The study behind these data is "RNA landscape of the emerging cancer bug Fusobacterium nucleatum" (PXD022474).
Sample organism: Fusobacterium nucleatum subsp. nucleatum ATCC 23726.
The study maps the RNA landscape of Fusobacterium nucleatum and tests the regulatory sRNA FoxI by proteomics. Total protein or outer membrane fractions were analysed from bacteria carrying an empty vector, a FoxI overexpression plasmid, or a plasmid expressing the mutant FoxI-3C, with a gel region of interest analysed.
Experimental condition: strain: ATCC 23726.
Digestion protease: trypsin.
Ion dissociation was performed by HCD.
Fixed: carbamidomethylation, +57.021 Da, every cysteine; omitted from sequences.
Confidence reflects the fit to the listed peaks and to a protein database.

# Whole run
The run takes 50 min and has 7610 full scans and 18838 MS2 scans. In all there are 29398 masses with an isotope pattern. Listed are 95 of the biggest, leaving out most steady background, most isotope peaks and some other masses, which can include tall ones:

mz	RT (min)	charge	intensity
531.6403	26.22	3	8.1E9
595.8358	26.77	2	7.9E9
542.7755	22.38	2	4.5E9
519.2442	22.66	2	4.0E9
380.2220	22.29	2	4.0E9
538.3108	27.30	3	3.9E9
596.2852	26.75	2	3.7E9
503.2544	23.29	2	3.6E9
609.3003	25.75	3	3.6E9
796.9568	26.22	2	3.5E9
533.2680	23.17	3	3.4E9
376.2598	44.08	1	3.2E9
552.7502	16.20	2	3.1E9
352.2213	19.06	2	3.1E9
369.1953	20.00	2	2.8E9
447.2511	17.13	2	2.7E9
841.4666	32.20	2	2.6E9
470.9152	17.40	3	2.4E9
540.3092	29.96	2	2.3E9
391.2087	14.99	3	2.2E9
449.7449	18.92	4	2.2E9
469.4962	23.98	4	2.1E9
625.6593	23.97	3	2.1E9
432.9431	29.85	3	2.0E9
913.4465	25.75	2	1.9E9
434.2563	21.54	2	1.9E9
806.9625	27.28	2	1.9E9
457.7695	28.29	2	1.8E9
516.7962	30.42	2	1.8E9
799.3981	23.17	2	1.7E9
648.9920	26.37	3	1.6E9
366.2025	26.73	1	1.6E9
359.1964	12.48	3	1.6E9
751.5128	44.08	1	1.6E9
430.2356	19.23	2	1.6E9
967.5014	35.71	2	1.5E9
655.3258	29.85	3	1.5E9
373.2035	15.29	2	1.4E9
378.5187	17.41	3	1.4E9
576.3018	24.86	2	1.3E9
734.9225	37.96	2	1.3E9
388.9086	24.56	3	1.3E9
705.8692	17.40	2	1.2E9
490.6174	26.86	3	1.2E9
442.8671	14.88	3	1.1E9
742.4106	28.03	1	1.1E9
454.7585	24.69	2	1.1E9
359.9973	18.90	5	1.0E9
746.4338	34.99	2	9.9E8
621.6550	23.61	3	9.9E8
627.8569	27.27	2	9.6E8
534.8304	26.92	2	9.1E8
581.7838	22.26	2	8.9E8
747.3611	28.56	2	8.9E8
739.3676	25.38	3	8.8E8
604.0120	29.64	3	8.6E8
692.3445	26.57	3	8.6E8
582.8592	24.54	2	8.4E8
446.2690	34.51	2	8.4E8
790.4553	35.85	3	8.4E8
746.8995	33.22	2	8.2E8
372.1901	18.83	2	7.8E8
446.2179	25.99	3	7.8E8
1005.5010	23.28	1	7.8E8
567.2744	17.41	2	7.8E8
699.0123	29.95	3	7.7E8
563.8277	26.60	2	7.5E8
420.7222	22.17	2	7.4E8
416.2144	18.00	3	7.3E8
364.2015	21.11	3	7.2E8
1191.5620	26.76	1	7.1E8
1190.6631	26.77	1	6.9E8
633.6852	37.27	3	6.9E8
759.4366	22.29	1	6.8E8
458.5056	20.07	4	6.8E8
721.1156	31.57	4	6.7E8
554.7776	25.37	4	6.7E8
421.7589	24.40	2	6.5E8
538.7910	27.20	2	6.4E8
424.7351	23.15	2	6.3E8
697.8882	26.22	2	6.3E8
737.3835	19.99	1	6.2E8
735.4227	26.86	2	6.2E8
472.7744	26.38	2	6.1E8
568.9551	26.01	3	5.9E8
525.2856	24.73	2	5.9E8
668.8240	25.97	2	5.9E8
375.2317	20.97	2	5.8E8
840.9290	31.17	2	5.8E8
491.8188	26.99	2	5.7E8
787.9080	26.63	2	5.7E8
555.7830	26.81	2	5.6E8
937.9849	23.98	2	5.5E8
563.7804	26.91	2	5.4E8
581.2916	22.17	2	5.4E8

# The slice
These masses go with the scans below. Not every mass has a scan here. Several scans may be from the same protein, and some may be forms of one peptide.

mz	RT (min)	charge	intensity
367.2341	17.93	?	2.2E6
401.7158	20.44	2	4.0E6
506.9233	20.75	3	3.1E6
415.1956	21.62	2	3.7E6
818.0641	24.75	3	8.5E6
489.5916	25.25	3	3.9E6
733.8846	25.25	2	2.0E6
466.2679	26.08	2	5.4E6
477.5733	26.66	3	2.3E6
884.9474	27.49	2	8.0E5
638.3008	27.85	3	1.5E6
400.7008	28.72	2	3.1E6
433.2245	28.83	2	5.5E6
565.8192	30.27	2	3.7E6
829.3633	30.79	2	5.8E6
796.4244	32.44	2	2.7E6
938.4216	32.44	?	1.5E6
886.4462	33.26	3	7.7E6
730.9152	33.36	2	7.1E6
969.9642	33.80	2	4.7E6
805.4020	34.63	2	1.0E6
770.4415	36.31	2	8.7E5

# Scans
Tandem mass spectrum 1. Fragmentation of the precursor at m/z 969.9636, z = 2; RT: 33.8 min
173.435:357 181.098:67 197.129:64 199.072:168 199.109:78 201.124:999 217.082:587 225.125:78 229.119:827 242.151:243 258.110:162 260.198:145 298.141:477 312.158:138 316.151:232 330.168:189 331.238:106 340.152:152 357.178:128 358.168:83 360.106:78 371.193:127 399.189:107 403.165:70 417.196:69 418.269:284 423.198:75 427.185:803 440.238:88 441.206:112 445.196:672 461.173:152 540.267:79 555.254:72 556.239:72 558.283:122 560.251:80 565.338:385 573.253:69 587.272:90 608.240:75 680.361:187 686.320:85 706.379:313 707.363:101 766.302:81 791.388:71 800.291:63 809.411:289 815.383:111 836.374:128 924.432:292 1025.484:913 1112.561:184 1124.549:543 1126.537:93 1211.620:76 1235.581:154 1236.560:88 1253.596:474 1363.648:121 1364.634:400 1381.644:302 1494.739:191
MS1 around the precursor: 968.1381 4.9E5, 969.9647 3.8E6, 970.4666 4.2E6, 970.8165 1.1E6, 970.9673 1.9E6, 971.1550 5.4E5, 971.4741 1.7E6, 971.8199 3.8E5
Ion assignments: 260.198 y2 +IK; 331.238 y3 +A; 418.269 y4 +S; 565.338 y5 +F; 680.361 y6 +D; 809.411 y7 +E; 924.432 y8 +D; 1025.484 y9 +T; 1124.549 y10 +V; 1253.596 y11 +E; 1381.644 y12 +Q; 1494.739 y13 +I; 229.119 b2 +DI; 316.151 b3 +S; 445.196 b4 +E; 558.283 b5 +I; 815.383 b7 +QE; 791.388 y7-18; 1235.581 y11-18; 1236.560 y11-17; 1363.648 y12-18; 1364.634 y12-17; 298.141 b3-18; 427.185 b4-18; 540.267 b5-18; 201.124 a2; 199.072 internal SE-18; 217.082 internal SE; 242.151 internal IQ; 258.110 internal QE; 312.158 internal ISE-18; 330.168 internal ISE; 357.178 internal QEV; 360.106 internal DED; 371.193 internal EIQ
Ranking: {"DISEIQEVTDEDFSAIK": 0.99}
Protein: DNA integrity scanning protein DisA (disA, Q8RGW9)

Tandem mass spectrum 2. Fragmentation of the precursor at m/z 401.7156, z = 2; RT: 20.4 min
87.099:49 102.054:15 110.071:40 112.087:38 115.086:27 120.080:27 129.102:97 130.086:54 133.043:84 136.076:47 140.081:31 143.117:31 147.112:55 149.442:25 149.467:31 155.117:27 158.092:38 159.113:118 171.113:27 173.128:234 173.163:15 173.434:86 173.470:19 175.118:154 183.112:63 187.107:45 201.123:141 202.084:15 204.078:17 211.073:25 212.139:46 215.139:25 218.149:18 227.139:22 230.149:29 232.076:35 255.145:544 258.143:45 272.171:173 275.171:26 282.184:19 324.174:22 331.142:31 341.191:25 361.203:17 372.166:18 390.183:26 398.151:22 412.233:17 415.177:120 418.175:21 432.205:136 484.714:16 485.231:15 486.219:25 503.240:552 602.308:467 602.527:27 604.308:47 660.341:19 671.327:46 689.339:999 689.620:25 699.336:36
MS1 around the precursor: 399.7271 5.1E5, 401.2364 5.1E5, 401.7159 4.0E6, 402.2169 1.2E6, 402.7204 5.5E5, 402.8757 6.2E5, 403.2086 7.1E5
Ion assignments: 175.118 y1 +R; 272.171 y2 +P; 432.205 y3 +C; 503.240 y4 +A; 602.308 y5 +V; 689.339 y6 +S; 201.123 b2 +IS; 158.092 y1-17; 255.145 y2-17; 415.177 y3-17; 485.231 y4-18; 671.327 y6-18; 183.112 b2-18; 282.184 b3-18; 173.128 a2; 143.117 internal VA-28; 159.113 internal SV-28; 171.113 internal VA; 187.107 internal SV; 232.076 internal AC; 258.143 internal SVA; 331.142 internal VAC; 418.175 internal SVAC; 112.087 imm(R-17); 133.043 imm(C(cam))
Ranking: {"ISVACPR": 0.99}
Protein: cysteine-S-conjugate beta-lyase (malY, D5RBJ3)

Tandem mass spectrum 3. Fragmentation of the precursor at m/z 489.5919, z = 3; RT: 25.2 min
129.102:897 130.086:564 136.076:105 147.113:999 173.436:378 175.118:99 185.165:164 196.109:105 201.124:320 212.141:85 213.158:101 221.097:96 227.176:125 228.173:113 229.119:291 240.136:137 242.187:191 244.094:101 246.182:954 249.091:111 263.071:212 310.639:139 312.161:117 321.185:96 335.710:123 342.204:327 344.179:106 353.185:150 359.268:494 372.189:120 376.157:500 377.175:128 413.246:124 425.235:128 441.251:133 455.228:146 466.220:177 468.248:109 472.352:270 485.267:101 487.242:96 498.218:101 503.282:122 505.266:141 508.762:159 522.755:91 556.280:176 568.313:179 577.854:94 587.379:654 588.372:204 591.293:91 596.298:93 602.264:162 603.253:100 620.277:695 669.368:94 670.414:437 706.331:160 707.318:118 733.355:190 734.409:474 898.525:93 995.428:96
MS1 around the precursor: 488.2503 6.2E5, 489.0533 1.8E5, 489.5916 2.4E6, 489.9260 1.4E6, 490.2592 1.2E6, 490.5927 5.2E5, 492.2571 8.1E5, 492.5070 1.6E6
Ion assignments: 147.113 y1 +K; 246.182 y2 +V; 359.268 y3 +I; 472.352 y4 +I; 587.379 y5 +D; 734.409 y6 +M[Oxidation]; 249.091 b2 +M[Oxidation]T; 620.277 b5 +KQD; 310.639 b5(2+); 733.355 b6 +L; 995.428 b8 +M[Oxidation]D; 498.218 b8(2+); 129.102 y1-18; 130.086 y1-17; 228.173 y2-18; 670.414 y6-64; 898.525 y8-64; 441.251 b4-64; 487.242 b4-18; 602.264 b5-18; 603.253 b5-17; 221.097 a2; 201.124 internal DL-28; 227.176 internal II; 229.119 internal DL; 244.094 internal QD; 263.071 internal M[Oxidation]D; 342.204 internal DII; 372.189 internal KQD; 376.157 internal DLM[Oxidation]
Ranking: {"M[Oxidation]TKQDLM[Oxidation]DIIVK": 0.99}
Protein: DNA integrity scanning protein DisA (disA, Q8RGW9)

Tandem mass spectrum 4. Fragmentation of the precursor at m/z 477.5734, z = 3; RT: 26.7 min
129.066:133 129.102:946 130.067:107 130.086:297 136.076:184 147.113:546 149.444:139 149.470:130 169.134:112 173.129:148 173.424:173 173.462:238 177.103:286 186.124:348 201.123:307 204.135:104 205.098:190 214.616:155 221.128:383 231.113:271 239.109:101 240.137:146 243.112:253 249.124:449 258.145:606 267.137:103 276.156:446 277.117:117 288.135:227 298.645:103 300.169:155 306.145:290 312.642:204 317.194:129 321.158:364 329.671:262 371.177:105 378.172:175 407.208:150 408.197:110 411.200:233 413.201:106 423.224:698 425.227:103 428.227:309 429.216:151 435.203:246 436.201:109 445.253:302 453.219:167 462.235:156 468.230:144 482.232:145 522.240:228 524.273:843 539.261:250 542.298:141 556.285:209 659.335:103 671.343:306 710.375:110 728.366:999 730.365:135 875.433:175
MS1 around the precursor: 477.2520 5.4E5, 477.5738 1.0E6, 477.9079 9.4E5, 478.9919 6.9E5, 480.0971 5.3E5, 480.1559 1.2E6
Ion assignments: 147.113 y1 +K; 276.156 y2 +E; 423.224 y3 +F; 524.273 y4 +T; 671.343 y5 +F; 728.366 y6 +G; 875.433 y7 +F; 186.124 b2 +GK; 300.169 b3 +N; 428.227 b4 +Q; 214.616 b4(2+); 556.285 b5 +Q; 129.102 y1-18; 130.086 y1-17; 258.145 y2-18; 130.067 y2-17(2+); 429.216 y7-18(2+); 411.200 b4-17; 539.261 b5-17; 177.103 internal FG-28; 205.098 internal FG; 221.128 internal FT-28; 231.113 internal FT-18; 249.124 internal FT; 277.117 internal FE; 288.135 internal GFT-18; 306.145 internal GFT
Ranking: {"GKNQQFGFTFEK": 0.99}
Protein: Outer membrane protein, OMP85 family (HMPREF0397_1768, D5REY3)

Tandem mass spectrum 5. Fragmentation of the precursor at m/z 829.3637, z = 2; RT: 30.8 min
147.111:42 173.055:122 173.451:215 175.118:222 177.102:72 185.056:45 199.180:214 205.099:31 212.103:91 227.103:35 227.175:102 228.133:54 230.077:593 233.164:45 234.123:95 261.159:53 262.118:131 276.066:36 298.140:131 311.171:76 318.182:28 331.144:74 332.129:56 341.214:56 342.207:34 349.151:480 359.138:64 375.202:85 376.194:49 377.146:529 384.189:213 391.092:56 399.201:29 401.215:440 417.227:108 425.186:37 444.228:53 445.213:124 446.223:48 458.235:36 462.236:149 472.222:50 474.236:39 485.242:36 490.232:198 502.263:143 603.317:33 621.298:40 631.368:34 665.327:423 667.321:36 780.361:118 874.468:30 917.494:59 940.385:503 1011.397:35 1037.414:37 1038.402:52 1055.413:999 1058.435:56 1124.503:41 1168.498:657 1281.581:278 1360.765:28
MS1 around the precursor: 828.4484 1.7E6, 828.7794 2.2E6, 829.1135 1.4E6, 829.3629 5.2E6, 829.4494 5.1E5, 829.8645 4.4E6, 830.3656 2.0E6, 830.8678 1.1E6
Ion assignments: 175.118 y1 +R; 401.215 y3 +PE; 502.263 y4 +T; 665.327 y5 +Y; 780.361 y6 +D; 940.385 y7 +C; 1055.413 y8 +D; 1168.498 y9 +I; 1281.581 y10 +L; 173.055 b2 +DG; 230.077 b3 +G; 377.146 b4 +F; 490.232 b5 +L; 603.317 b6 +I; 384.189 y3-17; 485.242 y4-17; 359.138 b4-18; 472.222 b5-18; 349.151 a4; 462.236 a5; 177.102 internal GF-28; 199.180 internal LI-28; 205.099 internal GF; 227.103 internal PE; 227.175 internal LI; 233.164 internal FL-28; 261.159 internal FL; 262.118 internal GGF; 276.066 internal DC; 318.182 internal GFL; 375.202 internal GGFL; 391.092 internal DCD
Ranking: {"DGGFLIDCDYTPER": 0.99}
Protein: DNA integrity scanning protein DisA (disA, Q8RGW9)

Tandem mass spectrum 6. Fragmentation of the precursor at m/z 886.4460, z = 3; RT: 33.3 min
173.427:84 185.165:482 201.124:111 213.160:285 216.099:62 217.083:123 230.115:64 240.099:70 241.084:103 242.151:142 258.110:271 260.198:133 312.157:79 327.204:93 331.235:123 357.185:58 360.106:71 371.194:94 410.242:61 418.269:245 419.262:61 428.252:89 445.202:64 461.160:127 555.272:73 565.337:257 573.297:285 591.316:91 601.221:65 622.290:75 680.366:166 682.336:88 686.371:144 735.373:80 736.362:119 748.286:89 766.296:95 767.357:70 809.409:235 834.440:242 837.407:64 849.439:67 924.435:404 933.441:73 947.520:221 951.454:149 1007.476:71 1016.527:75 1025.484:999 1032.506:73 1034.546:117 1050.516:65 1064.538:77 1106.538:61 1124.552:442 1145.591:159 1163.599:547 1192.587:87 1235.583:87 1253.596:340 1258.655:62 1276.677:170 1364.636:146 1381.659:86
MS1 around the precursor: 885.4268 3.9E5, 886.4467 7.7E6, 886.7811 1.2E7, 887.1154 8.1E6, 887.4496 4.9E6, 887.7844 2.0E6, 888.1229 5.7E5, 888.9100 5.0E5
Compared with scan 1, the neutral mass is about 718.40 Da heavier. Recurring here: that scan's y5, y6, y7, y8, y9, y10, y11 and y12. Shifted by that mass: scan 1's b2 to 947.520 (b8 here), b4 to 1163.599 (b10 here), b5 to 1276.677 (b11 here).
Ion assignments: 260.198 y2 +IK; 331.235 y3 +A; 418.269 y4 +S; 565.337 y5 +F; 680.366 y6 +D; 809.409 y7 +E; 924.435 y8 +D; 1025.484 y9 +T; 1124.552 y10 +V; 1253.596 y11 +E; 1381.659 y12 +Q; 213.160 b2 +IV; 327.204 b3 +N; 428.252 b4 +T; 591.316 b5 +Y; 834.440 b7 +KD; 947.520 b8 +I; 1163.599 b10 +SE; 1276.677 b11 +I; 201.124 y4-17(2+); 1007.476 y9-18; 1106.538 y10-18; 1235.583 y11-18; 1364.636 y12-17; 410.242 b4-18; 1145.591 b10-18; 185.165 a2; 216.099 internal NT; 217.083 internal SE; 230.115 internal QE-28; 240.099 internal QE-18; 242.151 internal IQ; 258.110 internal QE; 360.106 internal DED; 371.194 internal EIQ
Ranking: {"IVNTYKDISEIQEVTDEDFSAIK": 0.99}
Protein: DNA integrity scanning protein DisA (disA, Q8RGW9)

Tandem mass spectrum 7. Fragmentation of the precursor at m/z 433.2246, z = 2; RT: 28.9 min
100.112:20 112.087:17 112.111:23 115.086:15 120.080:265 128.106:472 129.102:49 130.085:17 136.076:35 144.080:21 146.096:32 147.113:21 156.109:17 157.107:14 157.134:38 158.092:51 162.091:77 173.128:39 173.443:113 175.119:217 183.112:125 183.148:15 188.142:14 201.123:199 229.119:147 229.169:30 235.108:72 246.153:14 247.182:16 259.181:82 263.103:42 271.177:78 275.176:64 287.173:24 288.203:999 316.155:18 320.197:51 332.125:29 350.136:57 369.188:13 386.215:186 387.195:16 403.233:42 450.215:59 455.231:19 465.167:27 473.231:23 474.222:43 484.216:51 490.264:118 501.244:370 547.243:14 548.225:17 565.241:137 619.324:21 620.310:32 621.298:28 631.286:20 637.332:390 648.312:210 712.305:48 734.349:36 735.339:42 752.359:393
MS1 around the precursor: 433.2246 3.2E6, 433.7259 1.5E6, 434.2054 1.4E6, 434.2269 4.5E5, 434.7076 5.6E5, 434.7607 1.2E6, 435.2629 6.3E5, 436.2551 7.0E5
Ion assignments: 175.119 y1 +R; 288.203 y2 +L; 403.233 y3 +D; 490.264 y4 +S; 637.332 y5 +F; 752.359 y6 +D; 229.119 b2 +ID; 157.107 y1-18; 158.092 y1-17; 271.177 y2-17; 619.324 y5-18; 620.310 y5-17; 734.349 y6-18; 735.339 y6-17; 201.123 a2; 235.108 internal FS; 263.103 internal DF; 332.125 internal DFS-18; 350.136 internal DFS; 112.087 imm(R-17); 120.080 imm(F)
Ranking: {"IDFSDLR": 0.95}
Protein: cysteine-S-conjugate beta-lyase (malY, D5RBJ3)

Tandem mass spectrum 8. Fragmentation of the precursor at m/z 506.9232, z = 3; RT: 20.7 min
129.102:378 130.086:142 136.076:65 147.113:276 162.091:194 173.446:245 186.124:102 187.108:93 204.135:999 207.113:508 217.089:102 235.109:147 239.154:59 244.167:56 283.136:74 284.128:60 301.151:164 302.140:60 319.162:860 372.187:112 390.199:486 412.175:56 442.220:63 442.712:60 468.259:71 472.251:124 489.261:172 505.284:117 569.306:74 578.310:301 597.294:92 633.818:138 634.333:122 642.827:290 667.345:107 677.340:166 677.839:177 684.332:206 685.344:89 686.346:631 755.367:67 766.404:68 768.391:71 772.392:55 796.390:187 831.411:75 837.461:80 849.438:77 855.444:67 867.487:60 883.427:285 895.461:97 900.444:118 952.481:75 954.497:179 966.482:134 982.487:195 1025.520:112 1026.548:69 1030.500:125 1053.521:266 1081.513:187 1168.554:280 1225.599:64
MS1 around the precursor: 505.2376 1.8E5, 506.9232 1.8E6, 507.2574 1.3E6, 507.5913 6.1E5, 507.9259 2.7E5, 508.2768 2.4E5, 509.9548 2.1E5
Ion assignments: 147.113 y1 +K; 204.135 y2 +G; 319.162 y3 +N[Deamidated]; 390.199 y4 +A; 900.444 y9; 578.310 y11(2+) +VR; 642.827 y12(2+) +E; 686.346 y13(2+) +S; 235.109 b2 +FS; 831.411 b7; 1030.500 b9 +AQ; 129.102 y1-18; 130.086 y1-17; 186.124 y2-18; 187.108 y2-17; 301.151 y3-18; 372.187 y4-18; 883.427 y9-17; 569.306 y11-18(2+); 633.818 y12-18(2+); 677.340 y13-18(2+); 677.839 y13-17(2+); 442.712 b8-18(2+); 207.113 a2; 468.259 internal VRPD; 472.251 internal SEVR
Ranking: {"FSEVRPDAQVAN[Deamidated]GK": 0.99}
Protein: Outer membrane protein, OMP85 family (HMPREF0397_1768, D5REY3)

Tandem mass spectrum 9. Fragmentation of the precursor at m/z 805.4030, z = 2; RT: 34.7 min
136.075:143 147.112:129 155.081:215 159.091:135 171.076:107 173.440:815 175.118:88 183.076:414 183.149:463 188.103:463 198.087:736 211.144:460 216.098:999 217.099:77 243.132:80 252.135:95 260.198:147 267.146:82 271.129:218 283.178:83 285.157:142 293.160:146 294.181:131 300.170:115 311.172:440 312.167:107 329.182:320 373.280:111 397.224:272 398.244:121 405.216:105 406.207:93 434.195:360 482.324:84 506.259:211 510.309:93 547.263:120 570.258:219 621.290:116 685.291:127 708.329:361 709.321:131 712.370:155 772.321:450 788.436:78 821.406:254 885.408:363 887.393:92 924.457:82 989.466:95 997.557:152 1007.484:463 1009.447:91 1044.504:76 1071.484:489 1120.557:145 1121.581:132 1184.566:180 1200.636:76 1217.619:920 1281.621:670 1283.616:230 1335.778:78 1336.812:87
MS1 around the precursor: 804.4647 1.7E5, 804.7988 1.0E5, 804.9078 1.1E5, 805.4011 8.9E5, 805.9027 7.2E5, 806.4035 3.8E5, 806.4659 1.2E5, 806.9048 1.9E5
Ion assignments: 147.112 y1 +K; 294.181 y2 +F; 570.258 y4 +M[Oxidation]E; 685.291 y5 +D; 772.321 y6 +S; 885.408 y7 +L; 1071.484 y8 +W; 1184.566 y9 +L; 1281.621 y10 +P; 216.098 b2 +NT; 329.182 b3 +L; 405.216 y3-18; 506.259 y4-64; 621.290 y5-64; 821.406 y7-64; 434.195 y7-18(2+); 1007.484 y8-64; 1217.619 y10-64; 198.087 b2-18; 311.172 b3-18; 188.103 a2; 183.149 internal LP-28; 211.144 internal LP; 300.170 internal LW; 397.224 internal PLW; 510.309 internal LPLW; 712.370 internal PLWLSD; 159.091 imm(W)
Ranking: {"NTLPLWLSDM[Oxidation]EFK": 0.99}
Protein: cysteine-S-conjugate beta-lyase (malY, D5RBJ3)

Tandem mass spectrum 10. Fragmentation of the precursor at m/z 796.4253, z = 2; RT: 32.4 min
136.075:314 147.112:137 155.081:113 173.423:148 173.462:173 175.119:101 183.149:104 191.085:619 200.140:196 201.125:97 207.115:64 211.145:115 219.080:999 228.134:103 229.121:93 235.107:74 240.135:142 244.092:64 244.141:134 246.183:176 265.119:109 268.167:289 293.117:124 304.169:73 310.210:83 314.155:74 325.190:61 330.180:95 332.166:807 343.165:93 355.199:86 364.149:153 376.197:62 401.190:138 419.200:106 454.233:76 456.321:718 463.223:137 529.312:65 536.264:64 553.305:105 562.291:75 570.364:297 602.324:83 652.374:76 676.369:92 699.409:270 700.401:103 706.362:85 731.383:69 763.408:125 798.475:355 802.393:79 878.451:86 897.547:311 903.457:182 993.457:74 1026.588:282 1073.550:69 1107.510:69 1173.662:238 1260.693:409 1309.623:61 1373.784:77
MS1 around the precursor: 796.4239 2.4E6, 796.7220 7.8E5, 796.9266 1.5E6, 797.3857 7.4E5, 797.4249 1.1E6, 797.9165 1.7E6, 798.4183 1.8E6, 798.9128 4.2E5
Ion assignments: 147.112 y1 +K; 246.183 y2 +V; 456.321 y4 +PI; 570.364 y5 +N; 699.409 y6 +E; 798.475 y7 +V; 897.547 y8 +V; 1026.588 y9 +E; 1173.662 y10 +F; 1260.693 y11 +S; 1373.784 y12 +L; 219.080 b2 +M[Oxidation]A; 332.166 b3 +L; 419.200 b4 +S; 155.081 b2-64; 268.167 b3-64; 314.155 b3-18; 355.199 b4-64; 401.190 b4-18; 191.085 a2; 304.169 a3; 183.149 internal PI-28; 201.125 internal LS; 211.145 internal PI; 229.121 internal EV; 244.092 internal EN; 325.190 internal NPI; 343.165 internal VEN; 454.233 internal ENPI; 463.223 internal SFEV
Ranking: {"M[Oxidation]ALSFEVVENPIVK": 0.99}
Protein: Outer membrane protein, OMP85 family (HMPREF0397_1768, D5REY3)

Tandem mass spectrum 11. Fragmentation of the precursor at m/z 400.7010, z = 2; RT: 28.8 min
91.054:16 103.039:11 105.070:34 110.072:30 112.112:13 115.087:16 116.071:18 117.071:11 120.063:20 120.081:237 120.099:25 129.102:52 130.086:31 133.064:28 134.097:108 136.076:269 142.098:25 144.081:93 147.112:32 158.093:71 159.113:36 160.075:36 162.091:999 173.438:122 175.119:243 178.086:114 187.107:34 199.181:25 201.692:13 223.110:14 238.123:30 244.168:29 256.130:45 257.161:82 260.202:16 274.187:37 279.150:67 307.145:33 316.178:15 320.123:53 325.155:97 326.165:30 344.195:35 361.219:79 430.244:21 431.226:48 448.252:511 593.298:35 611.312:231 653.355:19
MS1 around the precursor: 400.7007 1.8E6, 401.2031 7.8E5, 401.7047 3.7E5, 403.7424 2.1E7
Ion assignments: no ion series assigned
Ranking: unknown

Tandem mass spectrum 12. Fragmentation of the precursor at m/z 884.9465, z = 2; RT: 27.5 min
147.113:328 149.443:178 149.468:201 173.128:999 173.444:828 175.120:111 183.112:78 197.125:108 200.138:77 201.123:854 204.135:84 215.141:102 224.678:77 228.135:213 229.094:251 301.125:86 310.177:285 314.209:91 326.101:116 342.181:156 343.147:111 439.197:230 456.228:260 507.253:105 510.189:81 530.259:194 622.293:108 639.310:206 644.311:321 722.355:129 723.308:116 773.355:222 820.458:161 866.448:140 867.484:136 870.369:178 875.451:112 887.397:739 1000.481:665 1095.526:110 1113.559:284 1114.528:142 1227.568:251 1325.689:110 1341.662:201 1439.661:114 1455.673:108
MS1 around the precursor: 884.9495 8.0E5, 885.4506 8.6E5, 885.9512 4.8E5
Ion assignments: 147.113 y1 +K; 310.177 y2 +Y; 530.259 y4 +GY; 644.311 y5 +N; 773.355 y6 +E; 887.397 y7 +N; 1000.481 y8 +I; 1113.559 y9 +L; 1341.662 y11 +NN; 1455.673 y12 +N; 201.123 b2 +TV; 314.209 b3 +I; 870.369 y7-17; 1095.526 y9-18; 183.112 b2-18; 639.310 b6-17; 173.128 a2; 228.135 internal IN; 229.094 internal NN; 342.181 internal INN
Ranking: {"TVINNNLINENGYYK": 0.99}
Protein: cysteine-S-conjugate beta-lyase (malY, D5RBJ3)

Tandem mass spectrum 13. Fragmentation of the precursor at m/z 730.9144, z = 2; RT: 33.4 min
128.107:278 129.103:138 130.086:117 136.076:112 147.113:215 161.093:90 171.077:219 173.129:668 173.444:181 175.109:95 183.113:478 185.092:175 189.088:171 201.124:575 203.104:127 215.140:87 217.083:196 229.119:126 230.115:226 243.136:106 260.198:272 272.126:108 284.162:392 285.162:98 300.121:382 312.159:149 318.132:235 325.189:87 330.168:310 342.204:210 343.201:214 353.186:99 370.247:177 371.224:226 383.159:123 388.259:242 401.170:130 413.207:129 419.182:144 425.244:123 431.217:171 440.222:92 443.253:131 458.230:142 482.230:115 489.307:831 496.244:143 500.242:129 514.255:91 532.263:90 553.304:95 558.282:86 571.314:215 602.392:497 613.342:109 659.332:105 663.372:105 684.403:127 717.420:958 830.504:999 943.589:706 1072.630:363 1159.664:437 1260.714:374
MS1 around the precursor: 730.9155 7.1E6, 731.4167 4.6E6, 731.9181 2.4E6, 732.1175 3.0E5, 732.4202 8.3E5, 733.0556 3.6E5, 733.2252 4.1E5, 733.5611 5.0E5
Ion assignments: 147.113 y1 +K; 260.198 y2 +L; 388.259 y3 +Q; 489.307 y4 +T; 602.392 y5 +I; 717.420 y6 +D; 830.504 y7 +L; 943.589 y8 +L; 1072.630 y9 +E; 1159.664 y10 +S; 1260.714 y11 +T; 201.124 b2 +VT; 129.103 y1-18; 130.086 y1-17; 370.247 y3-18; 183.113 b2-18; 284.162 b3-18; 500.242 b5-18; 173.129 a2; 161.093 internal TS-28; 171.077 internal TS-18; 175.109 internal TT-28; 185.092 internal TT-18; 189.088 internal TS; 203.104 internal TT; 215.140 internal IT; 217.083 internal SE; 229.119 internal LD; 230.115 internal TQ; 243.136 internal EL; 300.121 internal TSE-18; 312.159 internal SEL-18; 318.132 internal TSE; 325.189 internal ITQ-18; 330.168 internal SEL; 342.204 internal LLD; 343.201 internal ITQ; 419.182 internal TTSE; 431.217 internal TSEL; 443.253 internal SELL; 458.230 internal DITQ
Ranking: {"VTTSELLDITQLK": 0.99}
Protein: Outer membrane protein, OMP85 family (HMPREF0397_1768, D5REY3)

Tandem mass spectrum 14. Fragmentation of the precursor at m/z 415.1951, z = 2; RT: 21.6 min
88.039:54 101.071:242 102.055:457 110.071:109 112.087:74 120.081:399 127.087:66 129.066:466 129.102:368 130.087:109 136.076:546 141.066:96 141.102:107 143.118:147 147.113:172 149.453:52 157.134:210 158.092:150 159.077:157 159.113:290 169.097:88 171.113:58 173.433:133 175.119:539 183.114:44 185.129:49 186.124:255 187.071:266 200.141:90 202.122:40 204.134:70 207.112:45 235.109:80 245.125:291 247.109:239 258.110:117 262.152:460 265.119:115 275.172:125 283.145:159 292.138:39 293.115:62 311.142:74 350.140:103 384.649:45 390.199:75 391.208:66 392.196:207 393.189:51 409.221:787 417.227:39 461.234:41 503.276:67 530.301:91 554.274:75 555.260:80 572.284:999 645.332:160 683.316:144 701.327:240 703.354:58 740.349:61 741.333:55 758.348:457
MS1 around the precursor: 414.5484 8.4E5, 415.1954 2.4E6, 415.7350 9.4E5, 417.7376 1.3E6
Ion assignments: 175.119 y1 +R; 262.152 y2 +S; 409.221 y3 +F; 572.284 y4 +Y; 701.327 y5 +E; 758.348 y6 +G; 129.066 b2 +AG; 258.110 b3 +E; 158.092 y1-17; 245.125 y2-17; 391.208 y3-18; 392.196 y3-17; 554.274 y4-18; 555.260 y4-17; 683.316 y5-18; 101.071 a2; 159.077 internal GE-28; 187.071 internal GE; 207.112 internal FS-28; 235.109 internal FS; 265.119 internal EY-28; 283.145 internal YF-28; 293.115 internal EY; 311.142 internal YF; 102.055 imm(E); 112.087 imm(R-17); 120.081 imm(F); 136.076 imm(Y)
Ranking: {"AGEYFSR": 0.99}
Protein: Outer membrane protein, OMP85 family (HMPREF0397_1768, D5REY3)

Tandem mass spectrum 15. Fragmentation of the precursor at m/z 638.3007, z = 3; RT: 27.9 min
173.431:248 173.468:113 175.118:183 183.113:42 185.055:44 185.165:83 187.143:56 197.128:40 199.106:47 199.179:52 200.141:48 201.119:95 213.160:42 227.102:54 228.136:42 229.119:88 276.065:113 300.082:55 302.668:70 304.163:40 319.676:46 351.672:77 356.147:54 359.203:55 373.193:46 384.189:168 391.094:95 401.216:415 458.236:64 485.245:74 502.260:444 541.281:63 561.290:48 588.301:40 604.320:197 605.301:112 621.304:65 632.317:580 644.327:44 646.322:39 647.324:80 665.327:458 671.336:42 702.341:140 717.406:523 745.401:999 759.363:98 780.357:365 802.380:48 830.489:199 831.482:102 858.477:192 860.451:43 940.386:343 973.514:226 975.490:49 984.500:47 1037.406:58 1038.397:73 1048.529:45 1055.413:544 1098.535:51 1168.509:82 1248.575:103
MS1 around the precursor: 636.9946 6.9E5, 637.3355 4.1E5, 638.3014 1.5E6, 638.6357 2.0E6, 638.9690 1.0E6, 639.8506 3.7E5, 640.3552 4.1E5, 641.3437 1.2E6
Relative to scan 5, this peptide measures about 255.17 Da heavier. The peaks in common include that scan's y1, y3, y4, y5, y6, y7, y8 and y9. Moved by the same mass: scan 5's b3 to 485.245 (b5 here), b4 to 632.317 (b6 here), b5 to 745.401 (b7 here), b6 to 858.477 (b8 here).
Ion assignments: 175.118 y1 +R; 304.163 y2 +E; 401.216 y3 +P; 502.260 y4 +T; 665.327 y5 +Y; 780.357 y6 +D; 940.386 y7 +C; 1055.413 y8 +D; 1168.509 y9 +I; 485.245 b5; 632.317 b6 +F; 745.401 b7 +L; 858.477 b8 +I; 973.514 b9 +D; 1248.575 b11 +CD; 384.189 y3-17; 647.324 y5-18; 1037.406 y8-18; 604.320 a6; 717.406 a7; 830.489 a8; 199.106 internal TP; 227.102 internal PE; 229.119 internal ID; 276.065 internal DC; 391.094 internal DCD
Ranking: {"VRDGGFLIDCDYTPER": 0.99}
Protein: DNA integrity scanning protein DisA (disA, Q8RGW9)

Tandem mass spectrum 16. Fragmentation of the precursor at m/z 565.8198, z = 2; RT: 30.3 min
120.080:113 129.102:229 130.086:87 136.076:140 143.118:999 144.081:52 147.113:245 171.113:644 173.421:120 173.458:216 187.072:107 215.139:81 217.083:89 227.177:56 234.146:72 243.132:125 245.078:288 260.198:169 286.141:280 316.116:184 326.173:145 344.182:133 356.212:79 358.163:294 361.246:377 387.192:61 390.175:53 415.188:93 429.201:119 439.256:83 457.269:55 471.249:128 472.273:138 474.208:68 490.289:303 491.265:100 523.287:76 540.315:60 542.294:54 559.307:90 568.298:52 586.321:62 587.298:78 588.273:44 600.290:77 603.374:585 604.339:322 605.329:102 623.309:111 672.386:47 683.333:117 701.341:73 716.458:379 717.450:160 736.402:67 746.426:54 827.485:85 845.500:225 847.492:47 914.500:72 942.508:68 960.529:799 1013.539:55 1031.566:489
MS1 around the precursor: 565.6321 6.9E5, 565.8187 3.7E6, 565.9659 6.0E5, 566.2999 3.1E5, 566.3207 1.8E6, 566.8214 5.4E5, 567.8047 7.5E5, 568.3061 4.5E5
Ion assignments: 147.113 y1 +K; 260.198 y2 +L; 361.246 y3 +T; 490.289 y4 +E; 603.374 y5 +L; 716.458 y6 +I; 845.500 y7 +E; 960.529 y8 +D; 1031.566 y9 +A; 171.113 b2 +VA; 286.141 b3 +D; 415.188 b4 +E; 129.102 y1-18; 130.086 y1-17; 827.485 y7-18; 143.118 a2; 387.192 a4; 187.072 internal AD; 215.139 internal TL; 217.083 internal DE-28; 227.177 internal IL; 245.078 internal DE; 316.116 internal ADE; 326.173 internal LET-18; 344.182 internal LET; 358.163 internal DEI; 429.201 internal ADEI; 457.269 internal ILET; 471.249 internal DEIL
Ranking: {"VADEILETLK": 0.99}
Protein: cysteine-S-conjugate beta-lyase (malY, D5RBJ3)

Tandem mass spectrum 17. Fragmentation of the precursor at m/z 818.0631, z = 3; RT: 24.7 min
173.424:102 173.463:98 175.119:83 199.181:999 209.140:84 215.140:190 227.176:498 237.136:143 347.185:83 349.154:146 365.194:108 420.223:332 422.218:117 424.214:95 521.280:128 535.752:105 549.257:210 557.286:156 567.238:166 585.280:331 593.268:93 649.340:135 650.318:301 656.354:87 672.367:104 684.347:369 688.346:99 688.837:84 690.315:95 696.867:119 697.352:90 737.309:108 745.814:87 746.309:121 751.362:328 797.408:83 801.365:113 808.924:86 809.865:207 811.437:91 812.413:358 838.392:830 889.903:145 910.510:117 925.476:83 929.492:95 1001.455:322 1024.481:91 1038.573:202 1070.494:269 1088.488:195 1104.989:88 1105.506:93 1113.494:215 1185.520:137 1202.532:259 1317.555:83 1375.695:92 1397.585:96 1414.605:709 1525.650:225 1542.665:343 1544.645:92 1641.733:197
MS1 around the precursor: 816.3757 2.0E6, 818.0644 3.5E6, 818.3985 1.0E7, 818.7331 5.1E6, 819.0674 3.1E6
Ion assignments: 175.119 y1 +R; 420.223 y4 +SGT; 549.257 y5 +E; 650.318 y6 +T; 751.362 y7 +T; 838.392 y8 +S; 1001.455 y9 +Y; 1088.488 y10 +S; 1202.532 y11 +N; 1317.555 y12 +D; 1414.605 y13 +P; 1542.665 y14 +Q; 1641.733 y15 +V; 889.903 y16(2+) +H; 1113.494 y20(2+); 227.176 b2 +IL; 811.437 b7; 910.510 b8 +V; 1038.573 b9 +Q; 1185.520 y11-17; 1397.585 y13-17; 1525.650 y14-17; 1104.989 y20-17(2+); 199.181 a2; 209.140 internal VH-28; 237.136 internal VH; 365.194 internal HVQ
Ranking: {"ILYANVHVQPDNSYSTTESGTR": 0.99}
Protein: DNA integrity scanning protein DisA (disA, Q8RGW9)

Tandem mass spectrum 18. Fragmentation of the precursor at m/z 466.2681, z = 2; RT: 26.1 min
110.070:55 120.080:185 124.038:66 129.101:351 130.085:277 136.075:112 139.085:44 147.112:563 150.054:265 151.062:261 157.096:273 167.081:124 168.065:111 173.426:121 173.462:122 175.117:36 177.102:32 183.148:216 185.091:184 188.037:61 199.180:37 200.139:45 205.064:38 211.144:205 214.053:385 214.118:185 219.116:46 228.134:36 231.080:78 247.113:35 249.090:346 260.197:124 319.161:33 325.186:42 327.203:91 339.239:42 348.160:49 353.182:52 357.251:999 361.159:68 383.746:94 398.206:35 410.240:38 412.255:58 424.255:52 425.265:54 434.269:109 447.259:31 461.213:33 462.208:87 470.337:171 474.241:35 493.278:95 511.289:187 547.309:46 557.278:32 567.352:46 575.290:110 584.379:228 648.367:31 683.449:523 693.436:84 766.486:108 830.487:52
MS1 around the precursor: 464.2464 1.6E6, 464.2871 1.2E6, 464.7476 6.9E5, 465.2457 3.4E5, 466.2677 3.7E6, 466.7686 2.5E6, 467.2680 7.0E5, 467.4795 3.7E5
Ion assignments: 147.112 y1 +K; 260.197 y2 +I; 357.251 y3 +P; 470.337 y4 +L; 584.379 y5 +N; 683.449 y6 +V; 830.487 y7 +M[Oxidation]; 249.090 b2 +TM[Oxidation]; 348.160 b3 +V; 462.208 b4 +N; 575.290 b5 +L; 129.101 y1-18; 130.085 y1-17; 339.239 y3-18; 567.352 y5-17; 766.486 y7-64; 185.091 b2-64; 231.080 b2-18; 398.206 b4-64; 511.289 b5-64; 557.278 b5-18; 434.269 prec-64(2+); 183.148 internal LP-28; 200.139 internal NL-28; 211.144 internal LP; 214.118 internal VN; 219.116 internal M[Oxidation]V-28; 228.134 internal NL; 247.113 internal M[Oxidation]V; 325.186 internal NLP; 327.203 internal VNL; 361.159 internal M[Oxidation]VN; 424.255 internal VNLP; 474.241 internal M[Oxidation]VNL
Ranking: {"TM[Oxidation]VNLPIK": 0.99}
Protein: Outer membrane protein, OMP85 family (HMPREF0397_1768, D5REY3)

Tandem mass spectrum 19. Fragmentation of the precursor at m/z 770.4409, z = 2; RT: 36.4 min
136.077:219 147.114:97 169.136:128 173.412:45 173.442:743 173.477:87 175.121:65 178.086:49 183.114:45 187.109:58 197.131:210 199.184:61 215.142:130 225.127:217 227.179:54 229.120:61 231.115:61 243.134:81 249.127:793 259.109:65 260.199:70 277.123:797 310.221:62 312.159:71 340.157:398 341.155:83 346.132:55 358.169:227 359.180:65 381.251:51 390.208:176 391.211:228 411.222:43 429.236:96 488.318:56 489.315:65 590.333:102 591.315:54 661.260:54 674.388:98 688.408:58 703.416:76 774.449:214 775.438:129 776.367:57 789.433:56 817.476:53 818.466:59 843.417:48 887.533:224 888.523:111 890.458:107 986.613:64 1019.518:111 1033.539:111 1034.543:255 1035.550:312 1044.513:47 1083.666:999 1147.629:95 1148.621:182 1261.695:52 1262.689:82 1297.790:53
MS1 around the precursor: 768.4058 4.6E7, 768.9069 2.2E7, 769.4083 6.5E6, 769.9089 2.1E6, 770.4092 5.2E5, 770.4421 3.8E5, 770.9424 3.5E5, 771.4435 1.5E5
Ion assignments: 175.121 y1 +R; 590.333 y5; 703.416 y6 +L; 774.449 y7 +A; 887.533 y8 +I; 986.613 y9 +V; 1083.666 y10 +P; 243.134 b2 +EL; 358.169 b3 +D; 225.127 b2-18; 340.157 b3-18; 1147.629 b11-18; 1148.621 b11-17; 1261.695 b12-17; 215.142 a2; 312.159 internal DVP; 381.251 internal PVIA
Ranking: {"ELDVPVIALSQLSR": 0.99}
Protein: Replicative DNA helicase (dnaB, D5RCV0)

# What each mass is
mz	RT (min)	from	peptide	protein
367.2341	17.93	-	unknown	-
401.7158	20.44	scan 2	ISVACPR	malY
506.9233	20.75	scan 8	FSEVRPDAQVAN[Deamidated]GK	Outer membrane protein, OMP85 family (D5REY3)
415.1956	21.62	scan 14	AGEYFSR	Outer membrane protein, OMP85 family (D5REY3)
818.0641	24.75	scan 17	ILYANVHVQPDNSYSTTESGTR	disA
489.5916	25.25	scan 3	M[Oxidation]TKQDLM[Oxidation]DIIVK	disA
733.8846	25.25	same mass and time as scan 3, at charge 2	M[Oxidation]TKQDLM[Oxidation]DIIVK	disA
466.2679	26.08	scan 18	TM[Oxidation]VNLPIK	Outer membrane protein, OMP85 family (D5REY3)
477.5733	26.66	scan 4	GKNQQFGFTFEK	Outer membrane protein, OMP85 family (D5REY3)
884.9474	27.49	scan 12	TVINNNLINENGYYK	malY
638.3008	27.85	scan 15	VRDGGFLIDCDYTPER	disA
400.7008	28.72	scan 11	unknown	-
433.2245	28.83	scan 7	IDFSDLR	malY
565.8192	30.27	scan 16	VADEILETLK	malY
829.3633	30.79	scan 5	DGGFLIDCDYTPER	disA
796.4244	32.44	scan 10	M[Oxidation]ALSFEVVENPIVK	Outer membrane protein, OMP85 family (D5REY3)
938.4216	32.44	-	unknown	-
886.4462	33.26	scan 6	IVNTYKDISEIQEVTDEDFSAIK	disA
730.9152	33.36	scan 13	VTTSELLDITQLK	Outer membrane protein, OMP85 family (D5REY3)
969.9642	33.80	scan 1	DISEIQEVTDEDFSAIK	disA
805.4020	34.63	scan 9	NTLPLWLSDM[Oxidation]EFK	malY
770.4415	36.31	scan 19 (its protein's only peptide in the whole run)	ELDVPVIALSQLSR	dnaB (rests on one peptide)

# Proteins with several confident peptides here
- Scans 1, 3, 5, 6, 15 and 17: 6 peptides of DNA integrity scanning protein DisA (disA, Q8RGW9). These scans cover residues 1-12, 46-61, 81-102 and 303-325 of its 349 residues.
- Scans 2, 7, 9, 12 and 16: 5 peptides of cysteine-S-conjugate beta-lyase (malY, D5RBJ3). These scans cover residues 33-55, 137-158 and 369-375 of its 398 residues.
- Scans 4, 8, 10, 13, 14 and 18: 6 peptides of Outer membrane protein, OMP85 family (HMPREF0397_1768, D5REY3). These scans cover residues 24-31, 137-156, 172-199 and 389-400 of its 702 residues.